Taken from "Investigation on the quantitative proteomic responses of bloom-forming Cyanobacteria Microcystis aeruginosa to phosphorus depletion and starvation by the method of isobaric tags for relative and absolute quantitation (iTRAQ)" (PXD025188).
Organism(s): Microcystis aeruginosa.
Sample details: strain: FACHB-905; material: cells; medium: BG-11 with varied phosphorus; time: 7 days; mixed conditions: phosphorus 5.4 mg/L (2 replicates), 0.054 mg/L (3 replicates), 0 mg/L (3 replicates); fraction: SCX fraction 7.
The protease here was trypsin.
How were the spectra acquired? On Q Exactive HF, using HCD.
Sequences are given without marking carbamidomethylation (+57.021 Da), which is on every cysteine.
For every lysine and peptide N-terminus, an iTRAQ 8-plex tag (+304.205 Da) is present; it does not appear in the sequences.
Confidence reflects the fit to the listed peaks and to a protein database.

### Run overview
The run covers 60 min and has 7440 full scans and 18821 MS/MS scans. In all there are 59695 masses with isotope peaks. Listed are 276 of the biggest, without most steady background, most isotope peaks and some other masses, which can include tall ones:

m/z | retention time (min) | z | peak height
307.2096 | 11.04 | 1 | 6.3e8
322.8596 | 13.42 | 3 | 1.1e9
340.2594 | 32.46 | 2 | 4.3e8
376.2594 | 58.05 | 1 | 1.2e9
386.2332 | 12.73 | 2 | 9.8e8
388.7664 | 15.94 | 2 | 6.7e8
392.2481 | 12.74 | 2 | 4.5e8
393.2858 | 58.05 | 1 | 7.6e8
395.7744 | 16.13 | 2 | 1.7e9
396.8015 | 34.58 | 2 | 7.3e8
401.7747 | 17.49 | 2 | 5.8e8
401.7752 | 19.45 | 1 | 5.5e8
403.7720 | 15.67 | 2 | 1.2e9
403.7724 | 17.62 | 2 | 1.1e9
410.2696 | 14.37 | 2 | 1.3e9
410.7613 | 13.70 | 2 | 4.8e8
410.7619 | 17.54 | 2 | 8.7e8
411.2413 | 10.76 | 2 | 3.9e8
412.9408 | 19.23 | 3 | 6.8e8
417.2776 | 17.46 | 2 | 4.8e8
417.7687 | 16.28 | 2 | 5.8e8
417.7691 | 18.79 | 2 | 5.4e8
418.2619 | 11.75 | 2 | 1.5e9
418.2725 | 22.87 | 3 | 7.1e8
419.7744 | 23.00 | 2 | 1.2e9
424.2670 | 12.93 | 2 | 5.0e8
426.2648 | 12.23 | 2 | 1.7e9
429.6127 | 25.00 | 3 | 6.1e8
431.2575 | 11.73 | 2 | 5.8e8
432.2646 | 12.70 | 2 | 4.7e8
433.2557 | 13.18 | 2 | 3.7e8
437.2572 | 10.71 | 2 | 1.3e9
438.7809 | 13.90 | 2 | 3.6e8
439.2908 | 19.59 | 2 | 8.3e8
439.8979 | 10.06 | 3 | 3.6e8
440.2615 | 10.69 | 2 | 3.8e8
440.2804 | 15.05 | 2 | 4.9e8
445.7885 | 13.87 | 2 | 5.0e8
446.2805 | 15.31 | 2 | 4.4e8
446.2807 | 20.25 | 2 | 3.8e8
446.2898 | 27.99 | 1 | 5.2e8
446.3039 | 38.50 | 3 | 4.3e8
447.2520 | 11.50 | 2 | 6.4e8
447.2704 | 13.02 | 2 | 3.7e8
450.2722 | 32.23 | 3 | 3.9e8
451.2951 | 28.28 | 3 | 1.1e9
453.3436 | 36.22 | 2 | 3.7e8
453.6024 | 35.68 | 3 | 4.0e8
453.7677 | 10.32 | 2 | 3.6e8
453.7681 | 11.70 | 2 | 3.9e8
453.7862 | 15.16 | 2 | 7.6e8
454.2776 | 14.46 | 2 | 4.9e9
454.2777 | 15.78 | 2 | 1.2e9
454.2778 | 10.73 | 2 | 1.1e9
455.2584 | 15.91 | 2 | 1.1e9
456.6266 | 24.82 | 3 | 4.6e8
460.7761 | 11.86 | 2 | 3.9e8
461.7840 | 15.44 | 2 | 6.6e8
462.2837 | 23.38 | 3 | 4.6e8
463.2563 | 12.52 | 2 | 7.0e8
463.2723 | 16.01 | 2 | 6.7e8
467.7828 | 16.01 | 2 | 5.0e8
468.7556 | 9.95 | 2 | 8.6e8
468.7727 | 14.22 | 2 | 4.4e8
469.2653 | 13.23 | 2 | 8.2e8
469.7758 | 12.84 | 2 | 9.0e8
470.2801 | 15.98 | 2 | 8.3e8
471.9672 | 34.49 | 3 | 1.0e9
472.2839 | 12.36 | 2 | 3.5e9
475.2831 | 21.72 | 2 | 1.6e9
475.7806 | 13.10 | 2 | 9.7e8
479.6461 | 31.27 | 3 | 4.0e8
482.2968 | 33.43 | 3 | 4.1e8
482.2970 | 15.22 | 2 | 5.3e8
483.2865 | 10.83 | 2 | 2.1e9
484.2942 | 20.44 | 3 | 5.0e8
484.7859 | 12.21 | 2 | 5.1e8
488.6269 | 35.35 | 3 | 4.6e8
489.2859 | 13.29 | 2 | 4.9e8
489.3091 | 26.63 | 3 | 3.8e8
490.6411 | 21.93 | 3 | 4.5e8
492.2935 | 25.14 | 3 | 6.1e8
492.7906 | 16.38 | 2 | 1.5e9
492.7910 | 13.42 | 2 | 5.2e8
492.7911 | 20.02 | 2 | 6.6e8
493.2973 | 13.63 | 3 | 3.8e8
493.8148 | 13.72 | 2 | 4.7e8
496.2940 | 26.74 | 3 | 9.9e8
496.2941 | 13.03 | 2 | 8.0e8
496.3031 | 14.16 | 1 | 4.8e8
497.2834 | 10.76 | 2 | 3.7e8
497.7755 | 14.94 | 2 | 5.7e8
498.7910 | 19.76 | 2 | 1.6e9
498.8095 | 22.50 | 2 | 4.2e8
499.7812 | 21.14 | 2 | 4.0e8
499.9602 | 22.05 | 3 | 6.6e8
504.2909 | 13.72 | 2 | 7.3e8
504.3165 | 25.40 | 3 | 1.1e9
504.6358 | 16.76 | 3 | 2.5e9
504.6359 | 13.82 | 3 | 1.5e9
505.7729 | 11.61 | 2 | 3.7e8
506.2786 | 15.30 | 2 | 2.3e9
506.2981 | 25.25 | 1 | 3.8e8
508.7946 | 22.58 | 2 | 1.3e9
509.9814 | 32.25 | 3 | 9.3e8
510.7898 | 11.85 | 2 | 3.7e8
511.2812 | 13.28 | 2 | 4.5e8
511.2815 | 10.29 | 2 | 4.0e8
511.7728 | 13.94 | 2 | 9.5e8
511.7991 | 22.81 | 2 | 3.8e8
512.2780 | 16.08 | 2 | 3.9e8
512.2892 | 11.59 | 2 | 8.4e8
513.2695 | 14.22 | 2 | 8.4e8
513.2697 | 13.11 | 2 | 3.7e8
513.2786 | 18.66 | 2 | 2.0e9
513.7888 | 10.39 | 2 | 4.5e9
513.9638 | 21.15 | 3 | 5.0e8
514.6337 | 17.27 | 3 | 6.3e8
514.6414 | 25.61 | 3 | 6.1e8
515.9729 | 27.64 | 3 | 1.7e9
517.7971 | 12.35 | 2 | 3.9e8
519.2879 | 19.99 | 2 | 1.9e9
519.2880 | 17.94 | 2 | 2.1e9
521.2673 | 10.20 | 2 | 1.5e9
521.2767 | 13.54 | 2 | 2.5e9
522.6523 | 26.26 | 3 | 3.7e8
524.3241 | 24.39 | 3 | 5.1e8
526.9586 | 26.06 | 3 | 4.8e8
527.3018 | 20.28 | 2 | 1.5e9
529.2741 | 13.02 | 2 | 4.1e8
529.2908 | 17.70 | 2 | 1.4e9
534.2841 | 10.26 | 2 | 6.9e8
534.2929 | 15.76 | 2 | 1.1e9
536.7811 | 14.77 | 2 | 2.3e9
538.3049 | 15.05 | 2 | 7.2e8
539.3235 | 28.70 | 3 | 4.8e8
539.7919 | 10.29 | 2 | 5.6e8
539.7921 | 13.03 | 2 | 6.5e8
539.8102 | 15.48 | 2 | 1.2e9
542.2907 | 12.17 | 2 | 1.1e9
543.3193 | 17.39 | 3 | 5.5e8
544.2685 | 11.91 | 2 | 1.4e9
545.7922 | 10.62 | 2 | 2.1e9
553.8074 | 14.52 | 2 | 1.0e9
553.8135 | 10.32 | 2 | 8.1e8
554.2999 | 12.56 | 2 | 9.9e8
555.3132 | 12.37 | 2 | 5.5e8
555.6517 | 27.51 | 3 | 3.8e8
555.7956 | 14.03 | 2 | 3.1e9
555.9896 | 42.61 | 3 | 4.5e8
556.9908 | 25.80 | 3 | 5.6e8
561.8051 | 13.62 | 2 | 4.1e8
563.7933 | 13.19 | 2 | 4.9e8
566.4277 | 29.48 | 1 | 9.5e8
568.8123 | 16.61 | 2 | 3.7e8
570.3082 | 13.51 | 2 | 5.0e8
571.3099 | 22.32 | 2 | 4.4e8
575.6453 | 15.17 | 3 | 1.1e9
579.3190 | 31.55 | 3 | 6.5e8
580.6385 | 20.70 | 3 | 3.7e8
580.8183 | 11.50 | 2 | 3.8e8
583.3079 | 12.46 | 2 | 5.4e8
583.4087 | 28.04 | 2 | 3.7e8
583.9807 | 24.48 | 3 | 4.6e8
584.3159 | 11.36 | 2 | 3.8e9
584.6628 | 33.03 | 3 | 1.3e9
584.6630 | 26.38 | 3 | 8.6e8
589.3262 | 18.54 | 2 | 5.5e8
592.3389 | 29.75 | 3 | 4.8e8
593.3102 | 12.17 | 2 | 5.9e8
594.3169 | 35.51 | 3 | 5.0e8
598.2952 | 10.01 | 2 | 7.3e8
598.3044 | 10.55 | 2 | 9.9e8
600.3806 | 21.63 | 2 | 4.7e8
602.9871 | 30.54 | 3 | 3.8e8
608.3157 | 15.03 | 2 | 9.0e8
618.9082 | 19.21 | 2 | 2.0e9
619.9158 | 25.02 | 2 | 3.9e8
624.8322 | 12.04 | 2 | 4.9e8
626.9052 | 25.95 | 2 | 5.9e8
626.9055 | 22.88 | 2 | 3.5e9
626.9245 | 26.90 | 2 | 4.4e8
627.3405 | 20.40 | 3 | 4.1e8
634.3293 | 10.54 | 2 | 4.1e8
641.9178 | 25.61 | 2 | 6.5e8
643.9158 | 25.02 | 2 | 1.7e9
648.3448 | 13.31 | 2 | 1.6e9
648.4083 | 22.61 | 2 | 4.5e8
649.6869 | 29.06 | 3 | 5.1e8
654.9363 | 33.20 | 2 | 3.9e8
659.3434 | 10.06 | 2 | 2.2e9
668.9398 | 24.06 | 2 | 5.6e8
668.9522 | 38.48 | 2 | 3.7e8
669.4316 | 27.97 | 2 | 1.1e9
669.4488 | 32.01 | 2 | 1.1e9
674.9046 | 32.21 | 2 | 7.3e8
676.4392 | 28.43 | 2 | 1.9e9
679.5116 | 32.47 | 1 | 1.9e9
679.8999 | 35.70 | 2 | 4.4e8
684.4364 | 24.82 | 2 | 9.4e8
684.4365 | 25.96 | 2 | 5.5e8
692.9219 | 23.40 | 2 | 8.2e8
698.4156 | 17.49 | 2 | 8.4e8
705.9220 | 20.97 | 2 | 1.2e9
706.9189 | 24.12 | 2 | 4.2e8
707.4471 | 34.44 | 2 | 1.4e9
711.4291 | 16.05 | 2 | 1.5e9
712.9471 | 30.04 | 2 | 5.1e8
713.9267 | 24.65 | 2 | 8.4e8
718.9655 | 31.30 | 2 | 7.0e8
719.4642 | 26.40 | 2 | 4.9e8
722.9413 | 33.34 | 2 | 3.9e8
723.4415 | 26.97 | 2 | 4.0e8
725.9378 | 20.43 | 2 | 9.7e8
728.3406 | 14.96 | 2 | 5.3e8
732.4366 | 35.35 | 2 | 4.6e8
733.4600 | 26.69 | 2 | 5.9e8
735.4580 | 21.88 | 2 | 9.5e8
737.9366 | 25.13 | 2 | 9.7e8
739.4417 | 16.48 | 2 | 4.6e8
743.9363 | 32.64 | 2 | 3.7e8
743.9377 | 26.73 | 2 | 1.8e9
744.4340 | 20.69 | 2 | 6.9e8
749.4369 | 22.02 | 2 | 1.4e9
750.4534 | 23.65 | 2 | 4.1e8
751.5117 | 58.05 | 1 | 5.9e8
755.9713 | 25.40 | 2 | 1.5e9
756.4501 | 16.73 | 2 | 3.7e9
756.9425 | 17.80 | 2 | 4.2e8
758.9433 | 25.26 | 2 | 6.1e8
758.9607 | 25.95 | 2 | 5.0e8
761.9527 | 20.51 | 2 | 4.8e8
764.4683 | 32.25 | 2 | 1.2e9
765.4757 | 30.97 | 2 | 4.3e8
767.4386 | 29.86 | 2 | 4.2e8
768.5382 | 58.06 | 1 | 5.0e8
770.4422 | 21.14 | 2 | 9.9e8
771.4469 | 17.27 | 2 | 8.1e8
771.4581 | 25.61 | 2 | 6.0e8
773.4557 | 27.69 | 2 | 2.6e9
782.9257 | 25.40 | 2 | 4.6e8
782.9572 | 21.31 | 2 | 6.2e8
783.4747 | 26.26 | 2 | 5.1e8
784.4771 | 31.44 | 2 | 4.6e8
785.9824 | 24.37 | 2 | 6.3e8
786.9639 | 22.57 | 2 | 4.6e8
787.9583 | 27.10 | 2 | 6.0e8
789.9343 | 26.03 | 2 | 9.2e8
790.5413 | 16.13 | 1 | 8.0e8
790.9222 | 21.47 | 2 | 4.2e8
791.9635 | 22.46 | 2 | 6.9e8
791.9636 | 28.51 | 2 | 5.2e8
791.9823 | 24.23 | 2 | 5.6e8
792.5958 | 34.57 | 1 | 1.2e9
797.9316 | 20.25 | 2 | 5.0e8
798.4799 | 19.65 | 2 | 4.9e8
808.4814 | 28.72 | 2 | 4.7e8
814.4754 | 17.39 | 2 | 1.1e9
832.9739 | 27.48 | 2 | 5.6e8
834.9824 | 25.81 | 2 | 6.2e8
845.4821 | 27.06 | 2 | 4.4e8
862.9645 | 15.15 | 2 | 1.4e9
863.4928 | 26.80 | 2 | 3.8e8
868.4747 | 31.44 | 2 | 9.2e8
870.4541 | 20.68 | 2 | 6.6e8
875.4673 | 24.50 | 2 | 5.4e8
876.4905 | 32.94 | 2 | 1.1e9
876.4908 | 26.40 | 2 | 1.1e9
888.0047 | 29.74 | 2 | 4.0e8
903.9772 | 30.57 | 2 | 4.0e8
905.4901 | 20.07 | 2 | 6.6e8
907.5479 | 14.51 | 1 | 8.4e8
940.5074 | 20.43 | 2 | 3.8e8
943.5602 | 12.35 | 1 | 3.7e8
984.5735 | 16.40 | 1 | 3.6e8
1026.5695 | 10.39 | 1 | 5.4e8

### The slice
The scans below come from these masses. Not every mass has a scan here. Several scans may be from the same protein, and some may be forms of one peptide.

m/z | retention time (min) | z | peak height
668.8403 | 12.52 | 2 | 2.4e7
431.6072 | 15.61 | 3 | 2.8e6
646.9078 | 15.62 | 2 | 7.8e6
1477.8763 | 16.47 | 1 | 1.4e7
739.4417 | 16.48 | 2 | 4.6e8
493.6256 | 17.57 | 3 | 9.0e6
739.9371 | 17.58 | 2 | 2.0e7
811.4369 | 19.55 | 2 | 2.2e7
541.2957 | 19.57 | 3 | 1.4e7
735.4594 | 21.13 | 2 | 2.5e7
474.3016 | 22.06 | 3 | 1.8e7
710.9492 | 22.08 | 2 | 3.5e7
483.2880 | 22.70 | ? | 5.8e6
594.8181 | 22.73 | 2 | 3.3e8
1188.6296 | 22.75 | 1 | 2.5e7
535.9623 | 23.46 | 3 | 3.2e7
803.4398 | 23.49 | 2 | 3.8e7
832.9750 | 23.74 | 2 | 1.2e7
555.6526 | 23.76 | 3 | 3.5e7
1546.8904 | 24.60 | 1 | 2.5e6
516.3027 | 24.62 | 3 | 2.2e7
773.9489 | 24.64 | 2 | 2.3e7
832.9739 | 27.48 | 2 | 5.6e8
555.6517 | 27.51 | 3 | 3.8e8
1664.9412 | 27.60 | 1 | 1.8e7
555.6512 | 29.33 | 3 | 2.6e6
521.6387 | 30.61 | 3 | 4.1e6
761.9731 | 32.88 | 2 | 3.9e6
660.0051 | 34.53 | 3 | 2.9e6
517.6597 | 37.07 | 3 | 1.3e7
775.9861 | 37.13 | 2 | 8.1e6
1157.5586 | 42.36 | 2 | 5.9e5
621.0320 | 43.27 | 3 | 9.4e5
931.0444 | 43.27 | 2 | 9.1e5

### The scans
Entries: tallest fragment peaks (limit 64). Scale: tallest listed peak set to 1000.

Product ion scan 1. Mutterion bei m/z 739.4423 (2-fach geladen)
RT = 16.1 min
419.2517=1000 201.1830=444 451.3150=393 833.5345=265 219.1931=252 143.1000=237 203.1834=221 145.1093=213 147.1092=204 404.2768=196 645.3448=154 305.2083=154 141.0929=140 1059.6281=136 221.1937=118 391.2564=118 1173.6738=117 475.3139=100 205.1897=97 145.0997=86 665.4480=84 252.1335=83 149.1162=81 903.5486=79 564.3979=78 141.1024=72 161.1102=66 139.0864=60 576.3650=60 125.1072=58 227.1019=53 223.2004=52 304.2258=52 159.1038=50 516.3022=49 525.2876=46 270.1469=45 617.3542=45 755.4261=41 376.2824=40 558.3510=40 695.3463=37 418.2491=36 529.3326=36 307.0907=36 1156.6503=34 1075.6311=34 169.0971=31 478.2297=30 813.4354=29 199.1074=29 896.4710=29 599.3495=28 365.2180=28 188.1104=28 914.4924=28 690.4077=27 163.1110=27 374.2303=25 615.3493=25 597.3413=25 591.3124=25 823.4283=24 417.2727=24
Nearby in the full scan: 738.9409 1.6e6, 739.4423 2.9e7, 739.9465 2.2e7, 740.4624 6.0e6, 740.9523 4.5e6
Fragment matches: 451.3150 [y1 +K], 564.3979 [y2 +I], 665.4480 [y3 +T], 833.5345 [y5 +PA], 417.2727 [y5++], 1059.6281 [y7 +PE], 419.2517 [b1 +N], 516.3022 [b2 +P], 645.3448 [b3 +E], 813.4354 [b5 +PA], 914.4924 [b6 +T], 896.4710 [b6-H2O], 391.2564 [a1], 617.3542 [a3], 305.2083 [whole tag]
Proposed sequence: NPEPATIK
Estimated probability: 0.98
Next best: nothing close

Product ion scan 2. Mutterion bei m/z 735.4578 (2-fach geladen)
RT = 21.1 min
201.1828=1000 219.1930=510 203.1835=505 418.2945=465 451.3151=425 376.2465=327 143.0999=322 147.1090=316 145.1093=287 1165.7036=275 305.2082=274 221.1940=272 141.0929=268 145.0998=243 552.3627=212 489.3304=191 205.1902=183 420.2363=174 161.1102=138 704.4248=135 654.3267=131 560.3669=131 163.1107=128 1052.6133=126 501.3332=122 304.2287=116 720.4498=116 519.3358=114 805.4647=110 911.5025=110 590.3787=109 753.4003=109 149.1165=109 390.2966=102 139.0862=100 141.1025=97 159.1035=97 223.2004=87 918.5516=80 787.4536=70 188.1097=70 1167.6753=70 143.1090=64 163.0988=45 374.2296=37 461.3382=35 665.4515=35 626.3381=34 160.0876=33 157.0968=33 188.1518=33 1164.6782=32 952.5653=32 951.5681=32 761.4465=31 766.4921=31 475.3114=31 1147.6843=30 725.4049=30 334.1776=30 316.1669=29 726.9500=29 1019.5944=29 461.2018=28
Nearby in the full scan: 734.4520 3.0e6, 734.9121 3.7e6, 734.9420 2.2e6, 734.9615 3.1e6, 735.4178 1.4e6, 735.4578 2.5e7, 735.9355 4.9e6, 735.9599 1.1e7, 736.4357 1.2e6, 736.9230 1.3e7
Fragment matches: 451.3151 [y1 +K], 552.3627 [y2 +T], 665.4515 [y3 +I], 766.4921 [y4 +T], 951.5681 [y6 +AN], 1052.6133 [y7 +T], 418.2945 [b1 +L], 519.3358 [b2 +T], 590.3787 [b3 +A], 704.4248 [b4 +N], 805.4647 [b5 +T], 918.5516 [b6 +I], 1019.5944 [b7 +T], 501.3332 [b2-H2O], 787.4536 [b5-H2O], 390.2966 [a1], 726.9500 [parent-NH3++], 305.2082 [whole tag], 952.5653 [y6 iso1]
Proposed sequence: LTANTITK
Estimated probability: 0.99
Next best: nothing close

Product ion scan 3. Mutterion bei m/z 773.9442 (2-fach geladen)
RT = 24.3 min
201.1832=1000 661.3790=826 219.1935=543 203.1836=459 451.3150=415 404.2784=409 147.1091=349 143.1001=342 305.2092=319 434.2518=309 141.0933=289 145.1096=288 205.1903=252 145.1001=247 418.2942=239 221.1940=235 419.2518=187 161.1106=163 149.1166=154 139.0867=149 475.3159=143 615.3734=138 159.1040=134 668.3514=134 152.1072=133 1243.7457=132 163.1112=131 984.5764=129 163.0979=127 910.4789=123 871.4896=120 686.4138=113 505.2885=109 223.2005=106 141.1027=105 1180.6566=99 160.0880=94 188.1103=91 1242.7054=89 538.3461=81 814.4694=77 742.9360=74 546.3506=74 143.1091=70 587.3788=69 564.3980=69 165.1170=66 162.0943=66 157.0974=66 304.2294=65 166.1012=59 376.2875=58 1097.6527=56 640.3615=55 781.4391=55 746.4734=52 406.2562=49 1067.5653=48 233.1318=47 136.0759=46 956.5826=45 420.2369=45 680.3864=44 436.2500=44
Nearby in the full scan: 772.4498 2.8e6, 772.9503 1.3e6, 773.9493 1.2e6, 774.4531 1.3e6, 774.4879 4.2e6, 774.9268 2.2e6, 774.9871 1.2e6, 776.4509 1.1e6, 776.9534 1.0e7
Fragment matches: 451.3150 [y1 +K], 538.3461 [y2 +S], 434.2518 [b1 +E], 505.2885 [b2 +A], 668.3514 [b3 +Y], 781.4391 [b4 +L], 910.4789 [b5 +E], 406.2562 [a1], 640.3615 [a3], 136.0759 [imm(Y)], 305.2092 [whole tag]
Proposed sequence: EAYLEVSK
Estimated probability: 0.90
Next best: nothing close

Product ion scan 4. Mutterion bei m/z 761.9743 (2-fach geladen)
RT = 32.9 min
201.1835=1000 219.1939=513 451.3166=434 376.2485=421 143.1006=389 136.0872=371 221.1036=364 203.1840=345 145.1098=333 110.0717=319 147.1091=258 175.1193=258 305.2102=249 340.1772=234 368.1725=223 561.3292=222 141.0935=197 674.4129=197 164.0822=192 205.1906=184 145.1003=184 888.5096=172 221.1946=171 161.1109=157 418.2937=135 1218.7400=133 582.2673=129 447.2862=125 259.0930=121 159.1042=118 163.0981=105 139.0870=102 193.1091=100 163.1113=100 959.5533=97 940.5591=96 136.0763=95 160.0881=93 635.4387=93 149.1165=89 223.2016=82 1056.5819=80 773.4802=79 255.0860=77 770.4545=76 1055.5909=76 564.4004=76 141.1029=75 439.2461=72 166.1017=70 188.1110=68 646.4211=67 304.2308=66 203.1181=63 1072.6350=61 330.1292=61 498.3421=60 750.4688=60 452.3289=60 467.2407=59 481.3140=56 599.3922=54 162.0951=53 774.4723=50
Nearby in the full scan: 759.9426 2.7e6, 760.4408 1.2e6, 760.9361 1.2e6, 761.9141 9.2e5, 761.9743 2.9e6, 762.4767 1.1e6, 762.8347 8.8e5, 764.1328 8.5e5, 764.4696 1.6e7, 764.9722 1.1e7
Fragment matches: 451.3166 [y1 +K], 564.4004 [y2 +L], 635.4387 [y3 +A], 750.4688 [y4 +D], 376.2485 [b1 +A], 447.2862 [b2 +A], 561.3292 [b3 +N], 674.4129 [b4 +L], 773.4802 [b5 +V], 888.5096 [b6 +D], 959.5533 [b7 +A], 1072.6350 [b8 +L], 1055.5909 [b8-NH3], 646.4211 [a4], 305.2102 [whole tag]
Proposed sequence: AANLVDALK
Estimated probability: 0.99
Next best: nothing close

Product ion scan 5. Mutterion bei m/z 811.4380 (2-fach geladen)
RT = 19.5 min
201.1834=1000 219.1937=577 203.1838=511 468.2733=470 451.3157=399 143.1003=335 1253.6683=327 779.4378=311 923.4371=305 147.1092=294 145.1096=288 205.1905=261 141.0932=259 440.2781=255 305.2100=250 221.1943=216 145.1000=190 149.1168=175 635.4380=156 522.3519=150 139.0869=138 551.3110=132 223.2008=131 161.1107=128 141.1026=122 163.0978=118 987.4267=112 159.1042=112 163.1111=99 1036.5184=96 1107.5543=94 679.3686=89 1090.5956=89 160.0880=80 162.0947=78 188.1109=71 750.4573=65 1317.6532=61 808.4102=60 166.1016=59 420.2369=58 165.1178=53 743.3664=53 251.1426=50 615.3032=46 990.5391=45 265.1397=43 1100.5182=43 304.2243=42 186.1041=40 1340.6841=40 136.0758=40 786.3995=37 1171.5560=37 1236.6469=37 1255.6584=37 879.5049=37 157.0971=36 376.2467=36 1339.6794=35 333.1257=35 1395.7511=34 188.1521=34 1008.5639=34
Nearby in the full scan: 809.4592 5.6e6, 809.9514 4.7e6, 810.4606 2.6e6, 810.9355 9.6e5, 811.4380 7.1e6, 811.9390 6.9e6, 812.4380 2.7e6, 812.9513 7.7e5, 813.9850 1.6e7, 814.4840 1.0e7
Fragment matches: 451.3157 [y1 +K], 522.3519 [y2 +A], 635.4380 [y3 +L], 750.4573 [y4 +D], 879.5049 [y5 +E], 468.2733 [b1 +Y], 615.3032 [b2 +M[+15.9949]], 743.3664 [b3 +Q], 987.4267 [b5 +ED], 1100.5182 [b6 +L], 1171.5560 [b7 +A], 990.5391 [y6-NH3], 1090.5956 [y7-CH4SO], 551.3110 [b2-CH4SO], 679.3686 [b3-CH4SO], 808.4102 [b4-CH4SO], 923.4371 [b5-CH4SO], 1036.5184 [b6-CH4SO], 1107.5543 [b7-CH4SO], 440.2781 [a1], 779.4378 [parent-CH4SO++], 136.0758 [imm(Y)], 305.2100 [whole tag]
Proposed sequence: YM[+15.9949]QEDLAK
Estimated probability: 0.99
Next best: nothing close

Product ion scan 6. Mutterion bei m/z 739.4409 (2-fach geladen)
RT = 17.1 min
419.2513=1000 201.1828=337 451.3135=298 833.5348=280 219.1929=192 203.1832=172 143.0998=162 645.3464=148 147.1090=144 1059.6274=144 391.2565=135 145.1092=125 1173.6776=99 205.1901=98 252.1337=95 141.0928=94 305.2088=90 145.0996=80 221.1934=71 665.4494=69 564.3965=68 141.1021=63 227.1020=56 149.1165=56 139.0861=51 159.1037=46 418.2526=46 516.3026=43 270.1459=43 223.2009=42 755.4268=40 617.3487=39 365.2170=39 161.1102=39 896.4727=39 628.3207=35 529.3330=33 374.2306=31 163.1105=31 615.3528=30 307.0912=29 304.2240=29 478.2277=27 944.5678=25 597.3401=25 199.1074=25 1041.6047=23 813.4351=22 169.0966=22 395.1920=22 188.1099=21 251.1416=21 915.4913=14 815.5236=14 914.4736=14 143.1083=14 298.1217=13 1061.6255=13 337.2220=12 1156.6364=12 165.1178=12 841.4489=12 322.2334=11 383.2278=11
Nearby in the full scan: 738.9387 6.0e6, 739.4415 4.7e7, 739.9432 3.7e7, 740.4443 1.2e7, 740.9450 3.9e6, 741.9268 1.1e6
The same precursor as scan 1. Recurring here: that scan's b3, b5, b6, y1, y2, y3, y5 and y7.
Fragment matches: 451.3135 [y1 +K], 564.3965 [y2 +I], 665.4494 [y3 +T], 833.5348 [y5 +PA], 1059.6274 [y7 +PE], 419.2513 [b1 +N], 516.3026 [b2 +P], 645.3464 [b3 +E], 813.4351 [b5 +PA], 914.4736 [b6 +T], 815.5236 [y5-H2O], 944.5678 [y6-H2O], 1041.6047 [y7-H2O], 628.3207 [b3-NH3], 896.4727 [b6-H2O], 391.2565 [a1], 617.3487 [a3], 141.1021 [internal PA-CO], 169.0966 [internal PA], 199.1074 [internal PE-CO], 227.1020 [internal PE], 383.2278 [internal PATI], 395.1920 [internal PEPA], 305.2088 [whole tag]
Proposed sequence: NPEPATIK
Estimated probability: 0.99
Next best: nothing close

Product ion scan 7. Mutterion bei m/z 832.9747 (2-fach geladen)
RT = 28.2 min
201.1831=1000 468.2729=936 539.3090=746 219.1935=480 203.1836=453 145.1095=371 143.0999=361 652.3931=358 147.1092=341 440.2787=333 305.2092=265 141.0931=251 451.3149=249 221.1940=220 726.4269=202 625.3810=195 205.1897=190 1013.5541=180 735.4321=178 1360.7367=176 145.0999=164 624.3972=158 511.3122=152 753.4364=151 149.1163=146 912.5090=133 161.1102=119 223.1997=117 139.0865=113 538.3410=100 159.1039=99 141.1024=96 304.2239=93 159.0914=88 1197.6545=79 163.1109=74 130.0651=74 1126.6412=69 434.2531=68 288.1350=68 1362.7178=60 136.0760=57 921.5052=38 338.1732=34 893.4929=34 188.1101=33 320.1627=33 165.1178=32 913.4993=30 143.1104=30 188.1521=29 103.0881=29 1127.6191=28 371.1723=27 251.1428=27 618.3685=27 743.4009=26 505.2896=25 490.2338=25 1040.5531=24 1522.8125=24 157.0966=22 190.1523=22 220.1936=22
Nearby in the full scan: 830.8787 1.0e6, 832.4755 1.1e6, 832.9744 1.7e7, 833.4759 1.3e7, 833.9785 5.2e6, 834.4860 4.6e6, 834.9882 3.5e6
Fragment matches: 451.3149 [y1 +K], 538.3410 [y2 +S], 625.3810 [y3 +S], 726.4269 [y4 +T], 912.5090 [y5 +W], 1013.5541 [y6 +T], 1126.6412 [y7 +I], 1197.6545 [y8 +A], 468.2729 [b1 +Y], 539.3090 [b2 +A], 652.3931 [b3 +I], 753.4364 [b4 +T], 1040.5531 [b6 +WT], 1127.6191 [b7 +S], 735.4321 [b4-H2O], 921.5052 [b5-H2O], 440.2787 [a1], 511.3122 [a2], 624.3972 [a3], 288.1350 [internal TW], 136.0760 [imm(Y)], 159.0914 [imm(W)], 305.2092 [whole tag]
Proposed sequence: YAITWTSSK
Estimated probability: 0.99
Next best: nothing close

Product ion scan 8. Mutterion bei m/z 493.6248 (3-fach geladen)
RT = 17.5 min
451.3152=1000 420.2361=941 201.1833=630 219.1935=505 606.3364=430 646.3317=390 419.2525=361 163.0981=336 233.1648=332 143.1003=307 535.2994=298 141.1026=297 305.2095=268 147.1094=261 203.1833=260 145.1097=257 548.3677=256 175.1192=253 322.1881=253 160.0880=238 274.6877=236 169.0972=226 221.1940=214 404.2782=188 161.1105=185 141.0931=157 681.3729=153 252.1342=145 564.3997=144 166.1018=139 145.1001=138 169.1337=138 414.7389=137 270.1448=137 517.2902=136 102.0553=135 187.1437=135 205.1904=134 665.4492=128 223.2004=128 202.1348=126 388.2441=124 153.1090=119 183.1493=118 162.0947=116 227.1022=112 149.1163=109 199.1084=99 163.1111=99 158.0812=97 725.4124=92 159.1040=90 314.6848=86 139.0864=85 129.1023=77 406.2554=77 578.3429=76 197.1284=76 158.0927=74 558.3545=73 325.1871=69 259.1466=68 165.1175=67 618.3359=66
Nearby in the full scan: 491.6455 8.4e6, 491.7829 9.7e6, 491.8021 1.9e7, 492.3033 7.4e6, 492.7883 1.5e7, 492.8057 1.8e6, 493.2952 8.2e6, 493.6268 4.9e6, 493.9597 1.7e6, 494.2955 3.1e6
Against scan 1, the neutral mass is about 0.98 Da heavier. The peaks in common include that scan's y1, y2 and y3. Shifted by that mass: that scan's b1 to 420.2361, b2 to 517.2902, b3 to 646.3317.
Fragment matches: 451.3152 [y1 +K], 564.3997 [y2 +I], 665.4492 [y3 +T], 420.2361 [b1 +N[+0.9840]], 517.2902 [b2 +P], 646.3317 [b3 +E], 618.3359 [a3], 252.1342 [internal PAT-H2O], 270.1448 [internal PAT], 102.0553 [imm(E)], 305.2095 [whole tag]
Proposed sequence: N[+0.9840]PEPATIK
Estimated probability: 0.95
Next best: nothing close

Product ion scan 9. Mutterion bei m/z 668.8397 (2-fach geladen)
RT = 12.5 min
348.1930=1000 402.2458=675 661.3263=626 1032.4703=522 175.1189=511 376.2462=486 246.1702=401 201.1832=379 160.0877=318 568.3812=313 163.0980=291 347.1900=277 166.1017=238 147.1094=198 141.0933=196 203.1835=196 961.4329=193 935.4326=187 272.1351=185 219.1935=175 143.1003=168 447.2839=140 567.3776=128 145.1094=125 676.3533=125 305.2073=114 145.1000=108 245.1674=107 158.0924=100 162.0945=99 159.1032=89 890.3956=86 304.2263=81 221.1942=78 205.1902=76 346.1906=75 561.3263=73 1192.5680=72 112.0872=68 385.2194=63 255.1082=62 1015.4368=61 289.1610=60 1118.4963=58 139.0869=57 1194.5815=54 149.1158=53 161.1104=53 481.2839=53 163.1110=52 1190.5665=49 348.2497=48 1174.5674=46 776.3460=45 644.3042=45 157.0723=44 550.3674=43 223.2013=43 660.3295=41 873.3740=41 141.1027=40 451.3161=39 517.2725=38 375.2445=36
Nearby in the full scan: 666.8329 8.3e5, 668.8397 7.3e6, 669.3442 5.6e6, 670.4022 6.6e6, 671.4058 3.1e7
Fragment matches: 175.1189 [y1 +R], 289.1610 [y2 +N], 402.2458 [y3 +I], 517.2725 [y4 +D], 661.3263 [y6 +GS], 776.3460 [y7 +D], 890.3956 [y8 +N], 961.4329 [y9 +A], 376.2462 [b1 +A], 447.2839 [b2 +A], 561.3263 [b3 +N], 676.3533 [b4 +D], 935.4326 [b7 +GSD], 158.0924 [y1-NH3], 272.1351 [y2-NH3], 385.2194 [y3-NH3], 644.3042 [y6-NH3], 873.3740 [y8-NH3], 348.2497 [a1], 660.3295 [parent-NH3++], 112.0872 [imm(R-NH3)]
Proposed sequence: AANDGSDINR
Estimated probability: 0.99
Next best: nothing close

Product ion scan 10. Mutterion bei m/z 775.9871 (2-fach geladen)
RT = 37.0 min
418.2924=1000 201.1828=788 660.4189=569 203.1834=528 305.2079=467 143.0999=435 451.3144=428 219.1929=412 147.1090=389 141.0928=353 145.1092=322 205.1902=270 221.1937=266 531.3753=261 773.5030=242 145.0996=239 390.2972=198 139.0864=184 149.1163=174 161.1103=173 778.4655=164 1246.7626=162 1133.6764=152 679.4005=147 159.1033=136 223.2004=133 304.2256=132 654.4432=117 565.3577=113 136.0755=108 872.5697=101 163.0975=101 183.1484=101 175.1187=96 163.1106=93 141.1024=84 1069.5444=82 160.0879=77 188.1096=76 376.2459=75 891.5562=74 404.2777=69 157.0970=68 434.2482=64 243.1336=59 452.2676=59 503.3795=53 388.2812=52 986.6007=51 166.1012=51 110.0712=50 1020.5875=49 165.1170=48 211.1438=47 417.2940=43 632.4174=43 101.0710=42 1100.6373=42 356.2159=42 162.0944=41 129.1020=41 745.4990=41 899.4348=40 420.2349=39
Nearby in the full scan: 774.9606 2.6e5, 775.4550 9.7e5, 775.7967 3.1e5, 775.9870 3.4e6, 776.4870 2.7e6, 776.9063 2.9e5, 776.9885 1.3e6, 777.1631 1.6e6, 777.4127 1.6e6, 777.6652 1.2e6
Fragment matches: 451.3144 [y1 +K], 778.4655 [y4 +TPE], 891.5562 [y5 +I], 1020.5875 [y6 +E], 1133.6764 [y7 +I], 418.2924 [b1 +I], 531.3753 [b2 +I], 660.4189 [b3 +E], 773.5030 [b4 +I], 1100.6373 [b7 +TPE], 390.2972 [a1], 503.3795 [a2], 632.4174 [a3], 356.2159 [internal IEI]
Proposed sequence: IIEITPEK
Estimated probability: 0.90
Next best: nothing close

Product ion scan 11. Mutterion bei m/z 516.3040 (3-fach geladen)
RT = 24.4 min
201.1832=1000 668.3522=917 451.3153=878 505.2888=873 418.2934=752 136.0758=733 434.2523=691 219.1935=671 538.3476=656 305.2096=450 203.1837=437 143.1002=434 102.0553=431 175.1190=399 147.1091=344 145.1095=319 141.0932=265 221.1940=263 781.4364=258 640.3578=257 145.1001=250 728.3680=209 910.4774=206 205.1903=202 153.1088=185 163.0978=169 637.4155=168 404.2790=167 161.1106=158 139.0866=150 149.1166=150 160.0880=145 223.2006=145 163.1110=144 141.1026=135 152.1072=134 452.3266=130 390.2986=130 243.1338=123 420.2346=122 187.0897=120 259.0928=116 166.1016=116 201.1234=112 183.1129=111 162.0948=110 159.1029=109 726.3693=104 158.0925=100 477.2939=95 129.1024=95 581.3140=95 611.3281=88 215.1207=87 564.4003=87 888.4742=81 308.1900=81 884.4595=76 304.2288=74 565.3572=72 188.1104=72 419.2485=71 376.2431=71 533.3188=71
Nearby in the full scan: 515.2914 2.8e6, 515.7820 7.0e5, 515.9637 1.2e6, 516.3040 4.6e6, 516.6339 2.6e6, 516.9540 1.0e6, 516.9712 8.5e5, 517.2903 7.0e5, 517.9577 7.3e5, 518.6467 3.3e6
Same neutral mass as scan 3, in a different charge state and at about the same time. Shared peaks include that scan's b1, b2, b3, b4, b5, y1 and y2.
Fragment matches: 451.3153 [y1 +K], 538.3476 [y2 +S], 637.4155 [y3 +V], 434.2523 [b1 +E], 505.2888 [b2 +A], 668.3522 [b3 +Y], 781.4364 [b4 +L], 910.4774 [b5 +E], 477.2939 [a2], 640.3578 [a3], 102.0553 [imm(E)], 136.0758 [imm(Y)], 305.2096 [whole tag]
Proposed sequence: EAYLEVSK
Estimated probability: 0.90
Next best: nothing close

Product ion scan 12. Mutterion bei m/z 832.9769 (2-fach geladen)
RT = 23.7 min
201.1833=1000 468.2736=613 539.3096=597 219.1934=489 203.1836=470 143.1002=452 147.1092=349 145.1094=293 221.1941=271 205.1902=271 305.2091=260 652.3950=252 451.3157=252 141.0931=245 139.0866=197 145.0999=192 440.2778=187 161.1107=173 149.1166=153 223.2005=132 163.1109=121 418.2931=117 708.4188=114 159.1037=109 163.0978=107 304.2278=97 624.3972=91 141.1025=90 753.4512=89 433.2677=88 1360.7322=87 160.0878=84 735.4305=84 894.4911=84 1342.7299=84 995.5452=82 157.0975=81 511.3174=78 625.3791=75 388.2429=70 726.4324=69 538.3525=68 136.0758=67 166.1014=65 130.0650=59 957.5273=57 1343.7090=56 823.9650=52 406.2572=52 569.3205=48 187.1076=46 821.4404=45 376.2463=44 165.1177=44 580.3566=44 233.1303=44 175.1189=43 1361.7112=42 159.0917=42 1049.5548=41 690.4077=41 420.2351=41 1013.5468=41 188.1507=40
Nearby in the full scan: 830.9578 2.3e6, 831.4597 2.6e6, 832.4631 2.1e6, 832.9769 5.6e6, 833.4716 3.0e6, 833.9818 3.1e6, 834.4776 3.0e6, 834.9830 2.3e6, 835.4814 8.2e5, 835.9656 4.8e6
The same precursor as scan 7, but 5 min earlier. The peaks in common include that scan's b1, b2, b3, y1, y2, y3, y4 and y6.
Fragment matches: 451.3157 [y1 +K], 538.3525 [y2 +S], 625.3791 [y3 +S], 726.4324 [y4 +T], 1013.5468 [y6 +TW], 468.2736 [b1 +Y], 539.3096 [b2 +A], 652.3950 [b3 +I], 708.4188 [y4-H2O], 894.4911 [y5-H2O], 995.5452 [y6-H2O], 735.4305 [b4-H2O], 440.2778 [a1], 511.3174 [a2], 624.3972 [a3], 823.9650 [parent-H2O++], 136.0758 [imm(Y)], 159.0917 [imm(W)], 305.2091 [whole tag]
Proposed sequence: YAITWTSSK
Estimated probability: 0.99
Next best: nothing close

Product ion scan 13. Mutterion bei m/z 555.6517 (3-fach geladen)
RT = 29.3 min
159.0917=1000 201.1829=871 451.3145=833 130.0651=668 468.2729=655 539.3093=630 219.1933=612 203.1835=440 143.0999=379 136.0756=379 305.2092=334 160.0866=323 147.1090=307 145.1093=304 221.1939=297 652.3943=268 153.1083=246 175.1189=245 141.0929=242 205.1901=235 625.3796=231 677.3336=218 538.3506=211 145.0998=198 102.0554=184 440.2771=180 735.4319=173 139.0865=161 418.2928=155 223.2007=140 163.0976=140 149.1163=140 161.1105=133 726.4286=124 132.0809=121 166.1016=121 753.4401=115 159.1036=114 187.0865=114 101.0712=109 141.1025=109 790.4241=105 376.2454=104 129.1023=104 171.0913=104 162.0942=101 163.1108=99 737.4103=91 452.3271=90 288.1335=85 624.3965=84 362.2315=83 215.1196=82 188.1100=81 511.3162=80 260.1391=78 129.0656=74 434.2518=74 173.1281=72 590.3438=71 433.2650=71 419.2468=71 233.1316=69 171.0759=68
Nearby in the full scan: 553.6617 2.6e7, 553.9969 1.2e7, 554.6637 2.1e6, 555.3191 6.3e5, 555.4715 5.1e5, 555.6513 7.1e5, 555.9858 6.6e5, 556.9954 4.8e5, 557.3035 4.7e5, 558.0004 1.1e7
Same neutral mass as scan 7, at another charge. Recurring here: scan 7's b1, b2, b3, b4, y1, y2, y3 and y4.
Fragment matches: 451.3145 [y1 +K], 538.3506 [y2 +S], 625.3796 [y3 +S], 726.4286 [y4 +T], 468.2729 [b1 +Y], 539.3093 [b2 +A], 652.3943 [b3 +I], 753.4401 [b4 +T], 735.4319 [b4-H2O], 440.2771 [a1], 511.3162 [a2], 624.3965 [a3], 136.0756 [imm(Y)], 159.0917 [imm(W)], 305.2092 [whole tag]
Proposed sequence: YAITWTSSK
Estimated probability: 0.99
Next best: nothing close

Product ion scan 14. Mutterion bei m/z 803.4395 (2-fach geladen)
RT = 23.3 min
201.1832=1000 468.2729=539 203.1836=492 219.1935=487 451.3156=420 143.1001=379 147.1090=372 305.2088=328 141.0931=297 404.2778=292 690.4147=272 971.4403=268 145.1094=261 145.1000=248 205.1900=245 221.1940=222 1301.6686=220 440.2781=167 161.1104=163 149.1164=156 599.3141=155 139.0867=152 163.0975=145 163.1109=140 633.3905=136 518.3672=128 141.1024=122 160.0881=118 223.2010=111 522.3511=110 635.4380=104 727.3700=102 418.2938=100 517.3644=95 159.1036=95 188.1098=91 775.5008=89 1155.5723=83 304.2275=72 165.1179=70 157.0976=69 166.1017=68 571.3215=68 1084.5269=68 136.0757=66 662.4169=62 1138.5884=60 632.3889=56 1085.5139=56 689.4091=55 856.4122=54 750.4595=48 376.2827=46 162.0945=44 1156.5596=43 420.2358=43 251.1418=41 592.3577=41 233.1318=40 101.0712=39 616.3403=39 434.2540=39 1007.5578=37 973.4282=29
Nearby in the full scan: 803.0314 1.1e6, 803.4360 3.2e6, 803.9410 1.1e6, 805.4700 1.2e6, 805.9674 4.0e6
Compared with scan 5, this peptide measures about 16.00 Da lighter. Shared peaks include that scan's b1, y1, y2, y3 and y4. Shifted by that mass: scan 5's b2 to 599.3141, b3 to 727.3700, b5 to 971.4403, b6 to 1084.5269, b7 to 1155.5723.
Fragment matches: 451.3156 [y1 +K], 522.3511 [y2 +A], 635.4380 [y3 +L], 750.4595 [y4 +D], 1007.5578 [y6 +QE], 1138.5884 [y7 +M], 468.2729 [b1 +Y], 599.3141 [b2 +M], 727.3700 [b3 +Q], 856.4122 [b4 +E], 971.4403 [b5 +D], 1084.5269 [b6 +L], 1155.5723 [b7 +A], 440.2781 [a1], 571.3215 [a2], 101.0712 [imm(Q)], 136.0757 [imm(Y)], 305.2088 [whole tag]
Proposed sequence: YMQEDLAK
Estimated probability: 0.99
Next best: nothing close

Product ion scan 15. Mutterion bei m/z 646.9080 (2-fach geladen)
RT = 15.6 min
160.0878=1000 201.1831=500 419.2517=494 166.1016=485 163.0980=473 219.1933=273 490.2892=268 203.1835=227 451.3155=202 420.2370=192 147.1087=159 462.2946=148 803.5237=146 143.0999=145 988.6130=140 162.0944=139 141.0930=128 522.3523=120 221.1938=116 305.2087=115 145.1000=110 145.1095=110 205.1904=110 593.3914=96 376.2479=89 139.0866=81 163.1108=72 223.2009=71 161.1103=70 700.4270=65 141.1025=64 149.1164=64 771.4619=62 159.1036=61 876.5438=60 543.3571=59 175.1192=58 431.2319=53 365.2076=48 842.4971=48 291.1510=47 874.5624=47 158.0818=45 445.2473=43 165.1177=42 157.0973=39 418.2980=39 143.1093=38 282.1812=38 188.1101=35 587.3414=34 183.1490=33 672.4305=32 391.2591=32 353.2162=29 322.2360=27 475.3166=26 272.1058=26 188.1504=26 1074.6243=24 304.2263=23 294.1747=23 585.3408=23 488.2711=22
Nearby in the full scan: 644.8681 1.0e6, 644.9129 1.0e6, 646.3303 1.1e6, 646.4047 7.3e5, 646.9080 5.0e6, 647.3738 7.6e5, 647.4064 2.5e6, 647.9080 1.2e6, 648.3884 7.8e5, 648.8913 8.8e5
Fragment matches: 451.3155 [y1 +K], 522.3523 [y2 +A], 593.3914 [y3 +A], 803.5237 [y5 +PI], 874.5624 [y6 +A], 419.2517 [b1 +N], 490.2892 [b2 +A], 587.3414 [b3 +P], 700.4270 [b4 +I], 771.4619 [b5 +A], 842.4971 [b6 +A], 391.2591 [a1], 462.2946 [a2], 672.4305 [a4], 282.1812 [internal API], 353.2162 [internal APIA], 305.2087 [whole tag]
Proposed sequence: NAPIAAK
Estimated probability: 0.99
Next best: nothing close

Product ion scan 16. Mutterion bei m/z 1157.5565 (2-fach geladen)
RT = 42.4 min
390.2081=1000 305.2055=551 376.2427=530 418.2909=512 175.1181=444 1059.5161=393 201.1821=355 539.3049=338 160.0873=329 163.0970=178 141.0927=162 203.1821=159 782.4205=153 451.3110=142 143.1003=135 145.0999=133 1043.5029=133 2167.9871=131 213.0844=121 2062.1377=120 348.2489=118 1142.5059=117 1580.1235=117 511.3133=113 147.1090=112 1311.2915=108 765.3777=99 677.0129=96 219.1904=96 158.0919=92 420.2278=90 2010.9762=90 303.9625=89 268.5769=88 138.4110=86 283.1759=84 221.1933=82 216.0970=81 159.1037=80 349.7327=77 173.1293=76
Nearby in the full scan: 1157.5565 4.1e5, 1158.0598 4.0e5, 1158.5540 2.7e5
Fragment matches: 175.1181 [y1 +R], 390.2081 [y3 +SQ], 765.3777 [y6 +LFD], 1059.5161 [y8 +FF], 376.2427 [b1 +A], 539.3049 [b2 +Y], 782.4205 [b5 +TAA], 1043.5029 [b7 +CT], 158.0919 [y1-NH3], 348.2489 [a1], 511.3133 [a2], 213.0844 [internal PD], 216.0970 [internal SQ]
Proposed sequence: AYTAACTPDFFLFDSQR
Estimated probability: 0.99
Next best: nothing close

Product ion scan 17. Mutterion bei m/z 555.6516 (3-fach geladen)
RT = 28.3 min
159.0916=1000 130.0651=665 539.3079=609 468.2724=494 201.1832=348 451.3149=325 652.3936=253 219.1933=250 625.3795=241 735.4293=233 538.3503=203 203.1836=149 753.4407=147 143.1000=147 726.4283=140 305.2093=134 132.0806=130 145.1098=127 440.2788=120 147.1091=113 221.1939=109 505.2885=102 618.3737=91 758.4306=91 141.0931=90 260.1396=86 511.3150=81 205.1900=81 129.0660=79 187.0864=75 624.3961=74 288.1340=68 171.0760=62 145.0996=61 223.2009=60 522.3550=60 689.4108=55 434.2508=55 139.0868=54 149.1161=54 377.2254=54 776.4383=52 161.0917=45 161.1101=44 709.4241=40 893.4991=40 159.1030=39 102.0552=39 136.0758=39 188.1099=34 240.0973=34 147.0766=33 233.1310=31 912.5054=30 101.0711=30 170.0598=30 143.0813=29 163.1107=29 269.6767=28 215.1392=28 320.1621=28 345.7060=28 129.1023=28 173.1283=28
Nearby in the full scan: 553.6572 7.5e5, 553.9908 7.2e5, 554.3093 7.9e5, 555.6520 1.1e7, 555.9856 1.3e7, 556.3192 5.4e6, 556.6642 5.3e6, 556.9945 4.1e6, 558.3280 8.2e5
Same precursor as scan 13. Shared peaks include that scan's b1, b2, b3, b4, y1, y2, y3 and y4.
Fragment matches: 451.3149 [y1 +K], 538.3503 [y2 +S], 269.6767 [y2++], 625.3795 [y3 +S], 726.4283 [y4 +T], 912.5054 [y5 +W], 468.2724 [b1 +Y], 539.3079 [b2 +A], 652.3936 [b3 +I], 753.4407 [b4 +T], 735.4293 [b4-H2O], 440.2788 [a1], 511.3150 [a2], 624.3961 [a3], 215.1392 [internal IT], 260.1396 [internal TW-CO], 288.1340 [internal TW], 136.0758 [imm(Y)], 159.0916 [imm(W)], 305.2093 [whole tag]
Proposed sequence: YAITWTSSK
Estimated probability: 0.99
Next best: nothing close

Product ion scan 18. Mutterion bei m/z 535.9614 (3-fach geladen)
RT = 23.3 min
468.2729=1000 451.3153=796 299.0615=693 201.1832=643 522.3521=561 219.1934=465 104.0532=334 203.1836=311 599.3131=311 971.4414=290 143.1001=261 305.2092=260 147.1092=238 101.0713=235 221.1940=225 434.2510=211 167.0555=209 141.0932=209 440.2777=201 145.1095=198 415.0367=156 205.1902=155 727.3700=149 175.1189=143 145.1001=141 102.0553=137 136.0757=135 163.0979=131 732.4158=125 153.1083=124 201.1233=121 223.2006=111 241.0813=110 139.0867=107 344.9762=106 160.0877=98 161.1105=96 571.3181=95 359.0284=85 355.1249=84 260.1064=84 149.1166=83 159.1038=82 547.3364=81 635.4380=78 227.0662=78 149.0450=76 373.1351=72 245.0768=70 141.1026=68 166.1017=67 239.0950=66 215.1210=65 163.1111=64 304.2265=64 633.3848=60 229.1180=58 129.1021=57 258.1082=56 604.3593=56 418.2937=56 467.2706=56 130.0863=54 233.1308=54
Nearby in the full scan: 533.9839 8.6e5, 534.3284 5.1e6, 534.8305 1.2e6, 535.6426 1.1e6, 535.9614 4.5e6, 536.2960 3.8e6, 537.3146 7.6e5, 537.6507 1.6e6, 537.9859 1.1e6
The same neutral mass as scan 14, at another charge and at about the same time. The peaks in common include scan 14's b1, b2, b3, b5, y1, y2 and y3.
Fragment matches: 451.3153 [y1 +K], 522.3521 [y2 +A], 635.4380 [y3 +L], 468.2729 [b1 +Y], 599.3131 [b2 +M], 727.3700 [b3 +Q], 971.4414 [b5 +ED], 440.2777 [a1], 571.3181 [a2], 355.1249 [internal QED-H2O], 373.1351 [internal QED], 101.0713 [imm(Q)], 102.0553 [imm(E)], 104.0532 [imm(M)], 136.0757 [imm(Y)], 305.2092 [whole tag]
Proposed sequence: YMQEDLAK
Estimated probability: 0.99
Next best: nothing close

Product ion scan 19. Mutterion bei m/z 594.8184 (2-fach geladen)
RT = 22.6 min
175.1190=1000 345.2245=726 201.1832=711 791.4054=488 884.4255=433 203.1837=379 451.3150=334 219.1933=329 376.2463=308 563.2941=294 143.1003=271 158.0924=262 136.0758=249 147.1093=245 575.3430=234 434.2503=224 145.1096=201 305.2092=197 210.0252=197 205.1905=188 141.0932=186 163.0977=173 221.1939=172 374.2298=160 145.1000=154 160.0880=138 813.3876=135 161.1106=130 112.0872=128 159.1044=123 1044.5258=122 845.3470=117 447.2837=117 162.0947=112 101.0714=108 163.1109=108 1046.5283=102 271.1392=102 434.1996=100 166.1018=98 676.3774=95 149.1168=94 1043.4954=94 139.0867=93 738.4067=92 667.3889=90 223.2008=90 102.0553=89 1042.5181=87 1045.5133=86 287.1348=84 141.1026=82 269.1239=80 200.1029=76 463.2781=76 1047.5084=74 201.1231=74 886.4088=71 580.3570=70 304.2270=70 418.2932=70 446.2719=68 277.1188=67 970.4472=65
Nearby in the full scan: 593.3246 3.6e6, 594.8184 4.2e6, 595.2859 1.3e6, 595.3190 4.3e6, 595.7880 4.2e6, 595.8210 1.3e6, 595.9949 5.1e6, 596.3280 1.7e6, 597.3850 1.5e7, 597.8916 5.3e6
Fragment matches: 175.1190 [y1 +R], 813.3876 [y6], 376.2463 [b1 +A], 447.2837 [b2 +A], 575.3430 [b3 +Q], 738.4067 [b4 +Y], 158.0924 [y1-NH3], 287.1348 [y2-NH3], 434.1996 [y3-NH3], 101.0714 [imm(Q)], 102.0553 [imm(E)], 112.0872 [imm(R-NH3)], 136.0758 [imm(Y)], 305.2092 [whole tag]
Proposed sequence: AAQYFER
Estimated probability: 0.95
Next best: nothing close

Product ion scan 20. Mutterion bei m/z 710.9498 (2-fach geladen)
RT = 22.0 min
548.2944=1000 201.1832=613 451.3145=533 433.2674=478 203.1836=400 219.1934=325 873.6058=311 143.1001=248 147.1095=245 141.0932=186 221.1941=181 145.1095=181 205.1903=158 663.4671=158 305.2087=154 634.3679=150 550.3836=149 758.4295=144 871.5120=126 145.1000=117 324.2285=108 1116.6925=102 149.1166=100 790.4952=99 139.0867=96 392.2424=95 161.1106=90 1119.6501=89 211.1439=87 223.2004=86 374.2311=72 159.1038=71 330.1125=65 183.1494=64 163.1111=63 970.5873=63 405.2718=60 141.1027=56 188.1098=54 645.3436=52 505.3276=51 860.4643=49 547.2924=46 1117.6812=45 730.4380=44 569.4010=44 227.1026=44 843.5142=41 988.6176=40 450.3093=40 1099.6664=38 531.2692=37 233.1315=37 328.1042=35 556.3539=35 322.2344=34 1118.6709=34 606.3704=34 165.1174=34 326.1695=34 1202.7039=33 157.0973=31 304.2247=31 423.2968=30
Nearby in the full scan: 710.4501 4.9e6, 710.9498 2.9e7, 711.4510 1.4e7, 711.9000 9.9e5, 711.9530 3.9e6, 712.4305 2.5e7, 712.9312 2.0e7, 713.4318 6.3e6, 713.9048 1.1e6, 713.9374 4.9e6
Fragment matches: 451.3145 [y1 +K], 550.3836 [y2 +V], 663.4671 [y3 +L], 873.6058 [y5 +PI], 988.6176 [y6 +D], 433.2674 [b1 +Q], 548.2944 [b2 +D], 645.3436 [b3 +P], 758.4295 [b4 +I], 871.5120 [b5 +L], 970.5873 [b6 +V], 531.2692 [b2-NH3], 405.2718 [a1], 730.4380 [a4], 843.5142 [a5], 324.2285 [internal PIL], 326.1695 [internal DPI], 423.2968 [internal PILV], 305.2087 [whole tag]
Proposed sequence: QDPILVK
Estimated probability: 0.99
Next best: nothing close

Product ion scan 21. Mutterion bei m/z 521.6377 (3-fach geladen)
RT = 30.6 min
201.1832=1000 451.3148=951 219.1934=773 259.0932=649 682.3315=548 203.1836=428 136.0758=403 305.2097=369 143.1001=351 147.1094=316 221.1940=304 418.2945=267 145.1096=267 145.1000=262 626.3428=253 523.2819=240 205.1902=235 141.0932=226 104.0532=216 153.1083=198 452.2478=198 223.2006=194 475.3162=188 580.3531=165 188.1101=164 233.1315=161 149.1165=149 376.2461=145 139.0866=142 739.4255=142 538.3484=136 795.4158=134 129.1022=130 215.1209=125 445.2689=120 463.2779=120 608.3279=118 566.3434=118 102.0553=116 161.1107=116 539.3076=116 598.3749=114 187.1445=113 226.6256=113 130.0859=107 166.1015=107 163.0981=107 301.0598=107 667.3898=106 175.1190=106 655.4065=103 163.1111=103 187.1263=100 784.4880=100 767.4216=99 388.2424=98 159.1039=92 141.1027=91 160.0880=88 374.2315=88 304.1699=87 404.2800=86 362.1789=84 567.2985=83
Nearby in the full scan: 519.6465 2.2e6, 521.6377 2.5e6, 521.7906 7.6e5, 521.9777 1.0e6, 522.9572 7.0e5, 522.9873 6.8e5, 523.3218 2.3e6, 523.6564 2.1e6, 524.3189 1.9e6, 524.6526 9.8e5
Fragment matches: 451.3148 [y1 +K], 598.3749 [y2 +F], 452.2478 [b1 +M[+15.9949]], 523.2819 [b2 +A], 104.0532 [imm(M)]
Proposed sequence: M[+15.9949]AITLDFK
Estimated probability: 0.90
Next best: nothing close

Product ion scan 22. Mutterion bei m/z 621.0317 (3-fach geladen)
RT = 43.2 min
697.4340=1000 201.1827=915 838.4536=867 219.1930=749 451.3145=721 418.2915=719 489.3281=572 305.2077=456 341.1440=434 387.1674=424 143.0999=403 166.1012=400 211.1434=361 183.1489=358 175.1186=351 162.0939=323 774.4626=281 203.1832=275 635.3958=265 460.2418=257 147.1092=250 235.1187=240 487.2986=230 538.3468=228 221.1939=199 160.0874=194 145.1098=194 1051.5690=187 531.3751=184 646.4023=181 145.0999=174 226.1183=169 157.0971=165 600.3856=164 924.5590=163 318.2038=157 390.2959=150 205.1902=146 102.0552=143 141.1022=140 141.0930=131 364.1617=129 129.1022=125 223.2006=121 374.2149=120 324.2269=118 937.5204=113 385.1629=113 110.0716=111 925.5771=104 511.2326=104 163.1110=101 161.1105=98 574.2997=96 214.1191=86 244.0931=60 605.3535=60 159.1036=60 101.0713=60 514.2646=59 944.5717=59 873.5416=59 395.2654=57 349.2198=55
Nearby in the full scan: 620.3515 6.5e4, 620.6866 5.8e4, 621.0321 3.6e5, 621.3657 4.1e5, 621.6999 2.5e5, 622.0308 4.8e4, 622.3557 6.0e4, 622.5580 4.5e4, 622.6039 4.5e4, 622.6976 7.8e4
Fragment matches: 175.1186 [y1 +R], 374.2149 [y3 +AQ], 487.2986 [y4 +L], 600.3856 [y5 +L], 697.4340 [y6 +P], 349.2198 [y6++], 924.5590 [y8 +NL], 418.2915 [b1 +L], 489.3281 [b2 +A], 838.4536 [b5 +FSD], 937.5204 [b6 +V], 1051.5690 [b7 +N], 390.2959 [a1], 324.2269 [internal LPL], 395.2654 [internal PLLA], 101.0713 [imm(Q)]
Proposed sequence: LAFSDVNLPLLAQR
Estimated probability: 0.99
Next best: nothing close

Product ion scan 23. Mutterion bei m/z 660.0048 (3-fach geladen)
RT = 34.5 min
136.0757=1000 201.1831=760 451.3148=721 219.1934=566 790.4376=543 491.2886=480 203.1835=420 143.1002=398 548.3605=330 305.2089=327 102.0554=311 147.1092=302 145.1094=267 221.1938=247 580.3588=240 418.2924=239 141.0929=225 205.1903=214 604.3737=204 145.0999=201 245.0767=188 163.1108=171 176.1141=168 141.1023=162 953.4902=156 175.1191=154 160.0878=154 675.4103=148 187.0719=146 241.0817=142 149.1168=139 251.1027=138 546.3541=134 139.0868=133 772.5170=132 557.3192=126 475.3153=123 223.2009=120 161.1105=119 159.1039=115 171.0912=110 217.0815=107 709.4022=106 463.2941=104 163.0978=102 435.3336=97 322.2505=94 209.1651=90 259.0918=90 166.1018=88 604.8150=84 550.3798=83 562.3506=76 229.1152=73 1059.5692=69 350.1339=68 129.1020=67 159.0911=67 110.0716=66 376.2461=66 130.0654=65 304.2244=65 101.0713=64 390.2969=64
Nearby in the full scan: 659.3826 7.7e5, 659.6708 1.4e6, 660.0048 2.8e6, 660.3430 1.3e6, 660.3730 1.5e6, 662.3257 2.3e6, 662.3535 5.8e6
Fragment matches: 451.3148 [y1 +K], 580.3588 [y2 +E], 709.4022 [y3 +E], 491.2886 [b1 +W], 604.3737 [b2 +L], 675.4103 [b3 +A], 790.4376 [b4 +D], 953.4902 [b5 +Y], 562.3506 [y2-H2O], 463.2941 [a1], 350.1339 [internal ADY], 102.0554 [imm(E)], 136.0757 [imm(Y)], 159.0911 [imm(W)], 305.2089 [whole tag]
Proposed sequence: WLADYADEEEK with an M+1 precursor
Estimated probability: 0.99
Next best: nothing close

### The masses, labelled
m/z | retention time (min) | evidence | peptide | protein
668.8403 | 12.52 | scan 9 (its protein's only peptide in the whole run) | AANDGSDINR | DUF3143 domain-containing protein (B0JRS9) (rests on one peptide)
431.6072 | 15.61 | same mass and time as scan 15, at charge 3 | NAPIAAK | atpG
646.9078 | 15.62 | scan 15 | NAPIAAK | atpG
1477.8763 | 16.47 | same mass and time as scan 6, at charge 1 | NPEPATIK | psaD
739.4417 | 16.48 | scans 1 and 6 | NPEPATIK | psaD
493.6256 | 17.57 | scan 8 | N[+0.9840]PEPATIK | psaD
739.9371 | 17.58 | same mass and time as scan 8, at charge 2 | N[+0.9840]PEPATIK | psaD
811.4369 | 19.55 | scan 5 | YM[+15.9949]QEDLAK | Beta-Ig-H3/fasciclin (B0JGG0)
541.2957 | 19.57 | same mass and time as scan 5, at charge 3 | YM[+15.9949]QEDLAK | Beta-Ig-H3/fasciclin (B0JGG0)
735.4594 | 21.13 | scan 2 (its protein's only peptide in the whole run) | LTANTITK | Nuclear transport factor 2 family protein (B0JFZ0) (rests on one peptide)
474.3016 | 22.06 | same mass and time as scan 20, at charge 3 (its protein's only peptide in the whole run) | QDPILVK | Methyl-accepting chemotaxis protein (B0JQI6) (rests on one peptide)
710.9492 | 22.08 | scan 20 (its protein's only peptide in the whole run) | QDPILVK | Methyl-accepting chemotaxis protein (B0JQI6) (rests on one peptide)
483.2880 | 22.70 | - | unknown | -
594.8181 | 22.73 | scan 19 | AAQYFER | atpG
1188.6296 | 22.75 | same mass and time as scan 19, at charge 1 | AAQYFER | atpG
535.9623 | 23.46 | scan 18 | YMQEDLAK | Beta-Ig-H3/fasciclin (B0JGG0)
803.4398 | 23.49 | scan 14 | YMQEDLAK | Beta-Ig-H3/fasciclin (B0JGG0)
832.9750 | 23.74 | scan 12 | YAITWTSSK | psaD
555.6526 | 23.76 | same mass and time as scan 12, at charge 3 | YAITWTSSK | psaD
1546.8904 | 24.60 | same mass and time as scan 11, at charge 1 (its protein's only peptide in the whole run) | EAYLEVSK | lysS (rests on one peptide)
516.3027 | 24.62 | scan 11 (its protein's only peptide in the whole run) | EAYLEVSK | lysS (rests on one peptide)
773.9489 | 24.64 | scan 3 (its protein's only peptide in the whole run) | EAYLEVSK | lysS (rests on one peptide)
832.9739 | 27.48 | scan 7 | YAITWTSSK | psaD
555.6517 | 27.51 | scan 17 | YAITWTSSK | psaD
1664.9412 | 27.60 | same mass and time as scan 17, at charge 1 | YAITWTSSK | psaD
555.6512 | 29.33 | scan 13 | YAITWTSSK | psaD
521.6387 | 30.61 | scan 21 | M[+15.9949]AITLDFK | Thioredoxin domain-containing protein (B0JJ87)
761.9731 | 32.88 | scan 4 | AANLVDALK | Beta-Ig-H3/fasciclin (B0JGG0)
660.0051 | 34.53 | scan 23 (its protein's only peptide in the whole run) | WLADYADEEEK with an M+1 precursor | lysS (rests on one peptide)
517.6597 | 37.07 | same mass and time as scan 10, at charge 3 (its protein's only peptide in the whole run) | IIEITPEK | tgt (rests on one peptide)
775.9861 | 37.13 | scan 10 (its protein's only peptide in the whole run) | IIEITPEK | tgt (rests on one peptide)
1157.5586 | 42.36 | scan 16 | AYTAACTPDFFLFDSQR | Thioredoxin domain-containing protein (B0JJ87)
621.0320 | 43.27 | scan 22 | LAFSDVNLPLLAQR | atpG
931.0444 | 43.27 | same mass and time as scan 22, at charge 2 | LAFSDVNLPLLAQR | atpG

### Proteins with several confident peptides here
- Scans 1, 6, 7, 8, 12, 13 and 17: 2 peptides of Photosystem I reaction center subunit II (psaD, B0JH00). These scans cover residues 28-36 and 125-132 of its 141 residues.
- Scans 3, 11 and 23: 2 peptides of Lysine--tRNA ligase (lysS, B0JIK2). These scans cover residues 146-153 and 417-427 of its 535 residues.
- Scans 4, 5, 14 and 18: 2 peptides of Beta-Ig-H3/fasciclin (MAE_54040, B0JGG0). These scans cover residues 23-31 and 77-84 of its 133 residues.
- Scans 15, 19 and 22: 3 peptides of ATP synthase gamma chain (atpG, B0JWV2). These scans cover residues 60-73, 124-130 and 132-138 of its 315 residues.
- Scans 16 and 21: 2 peptides of Thioredoxin domain-containing protein (MAE_59730, B0JJ87). These scans cover residues 95-102 and 116-132 of its 193 residues.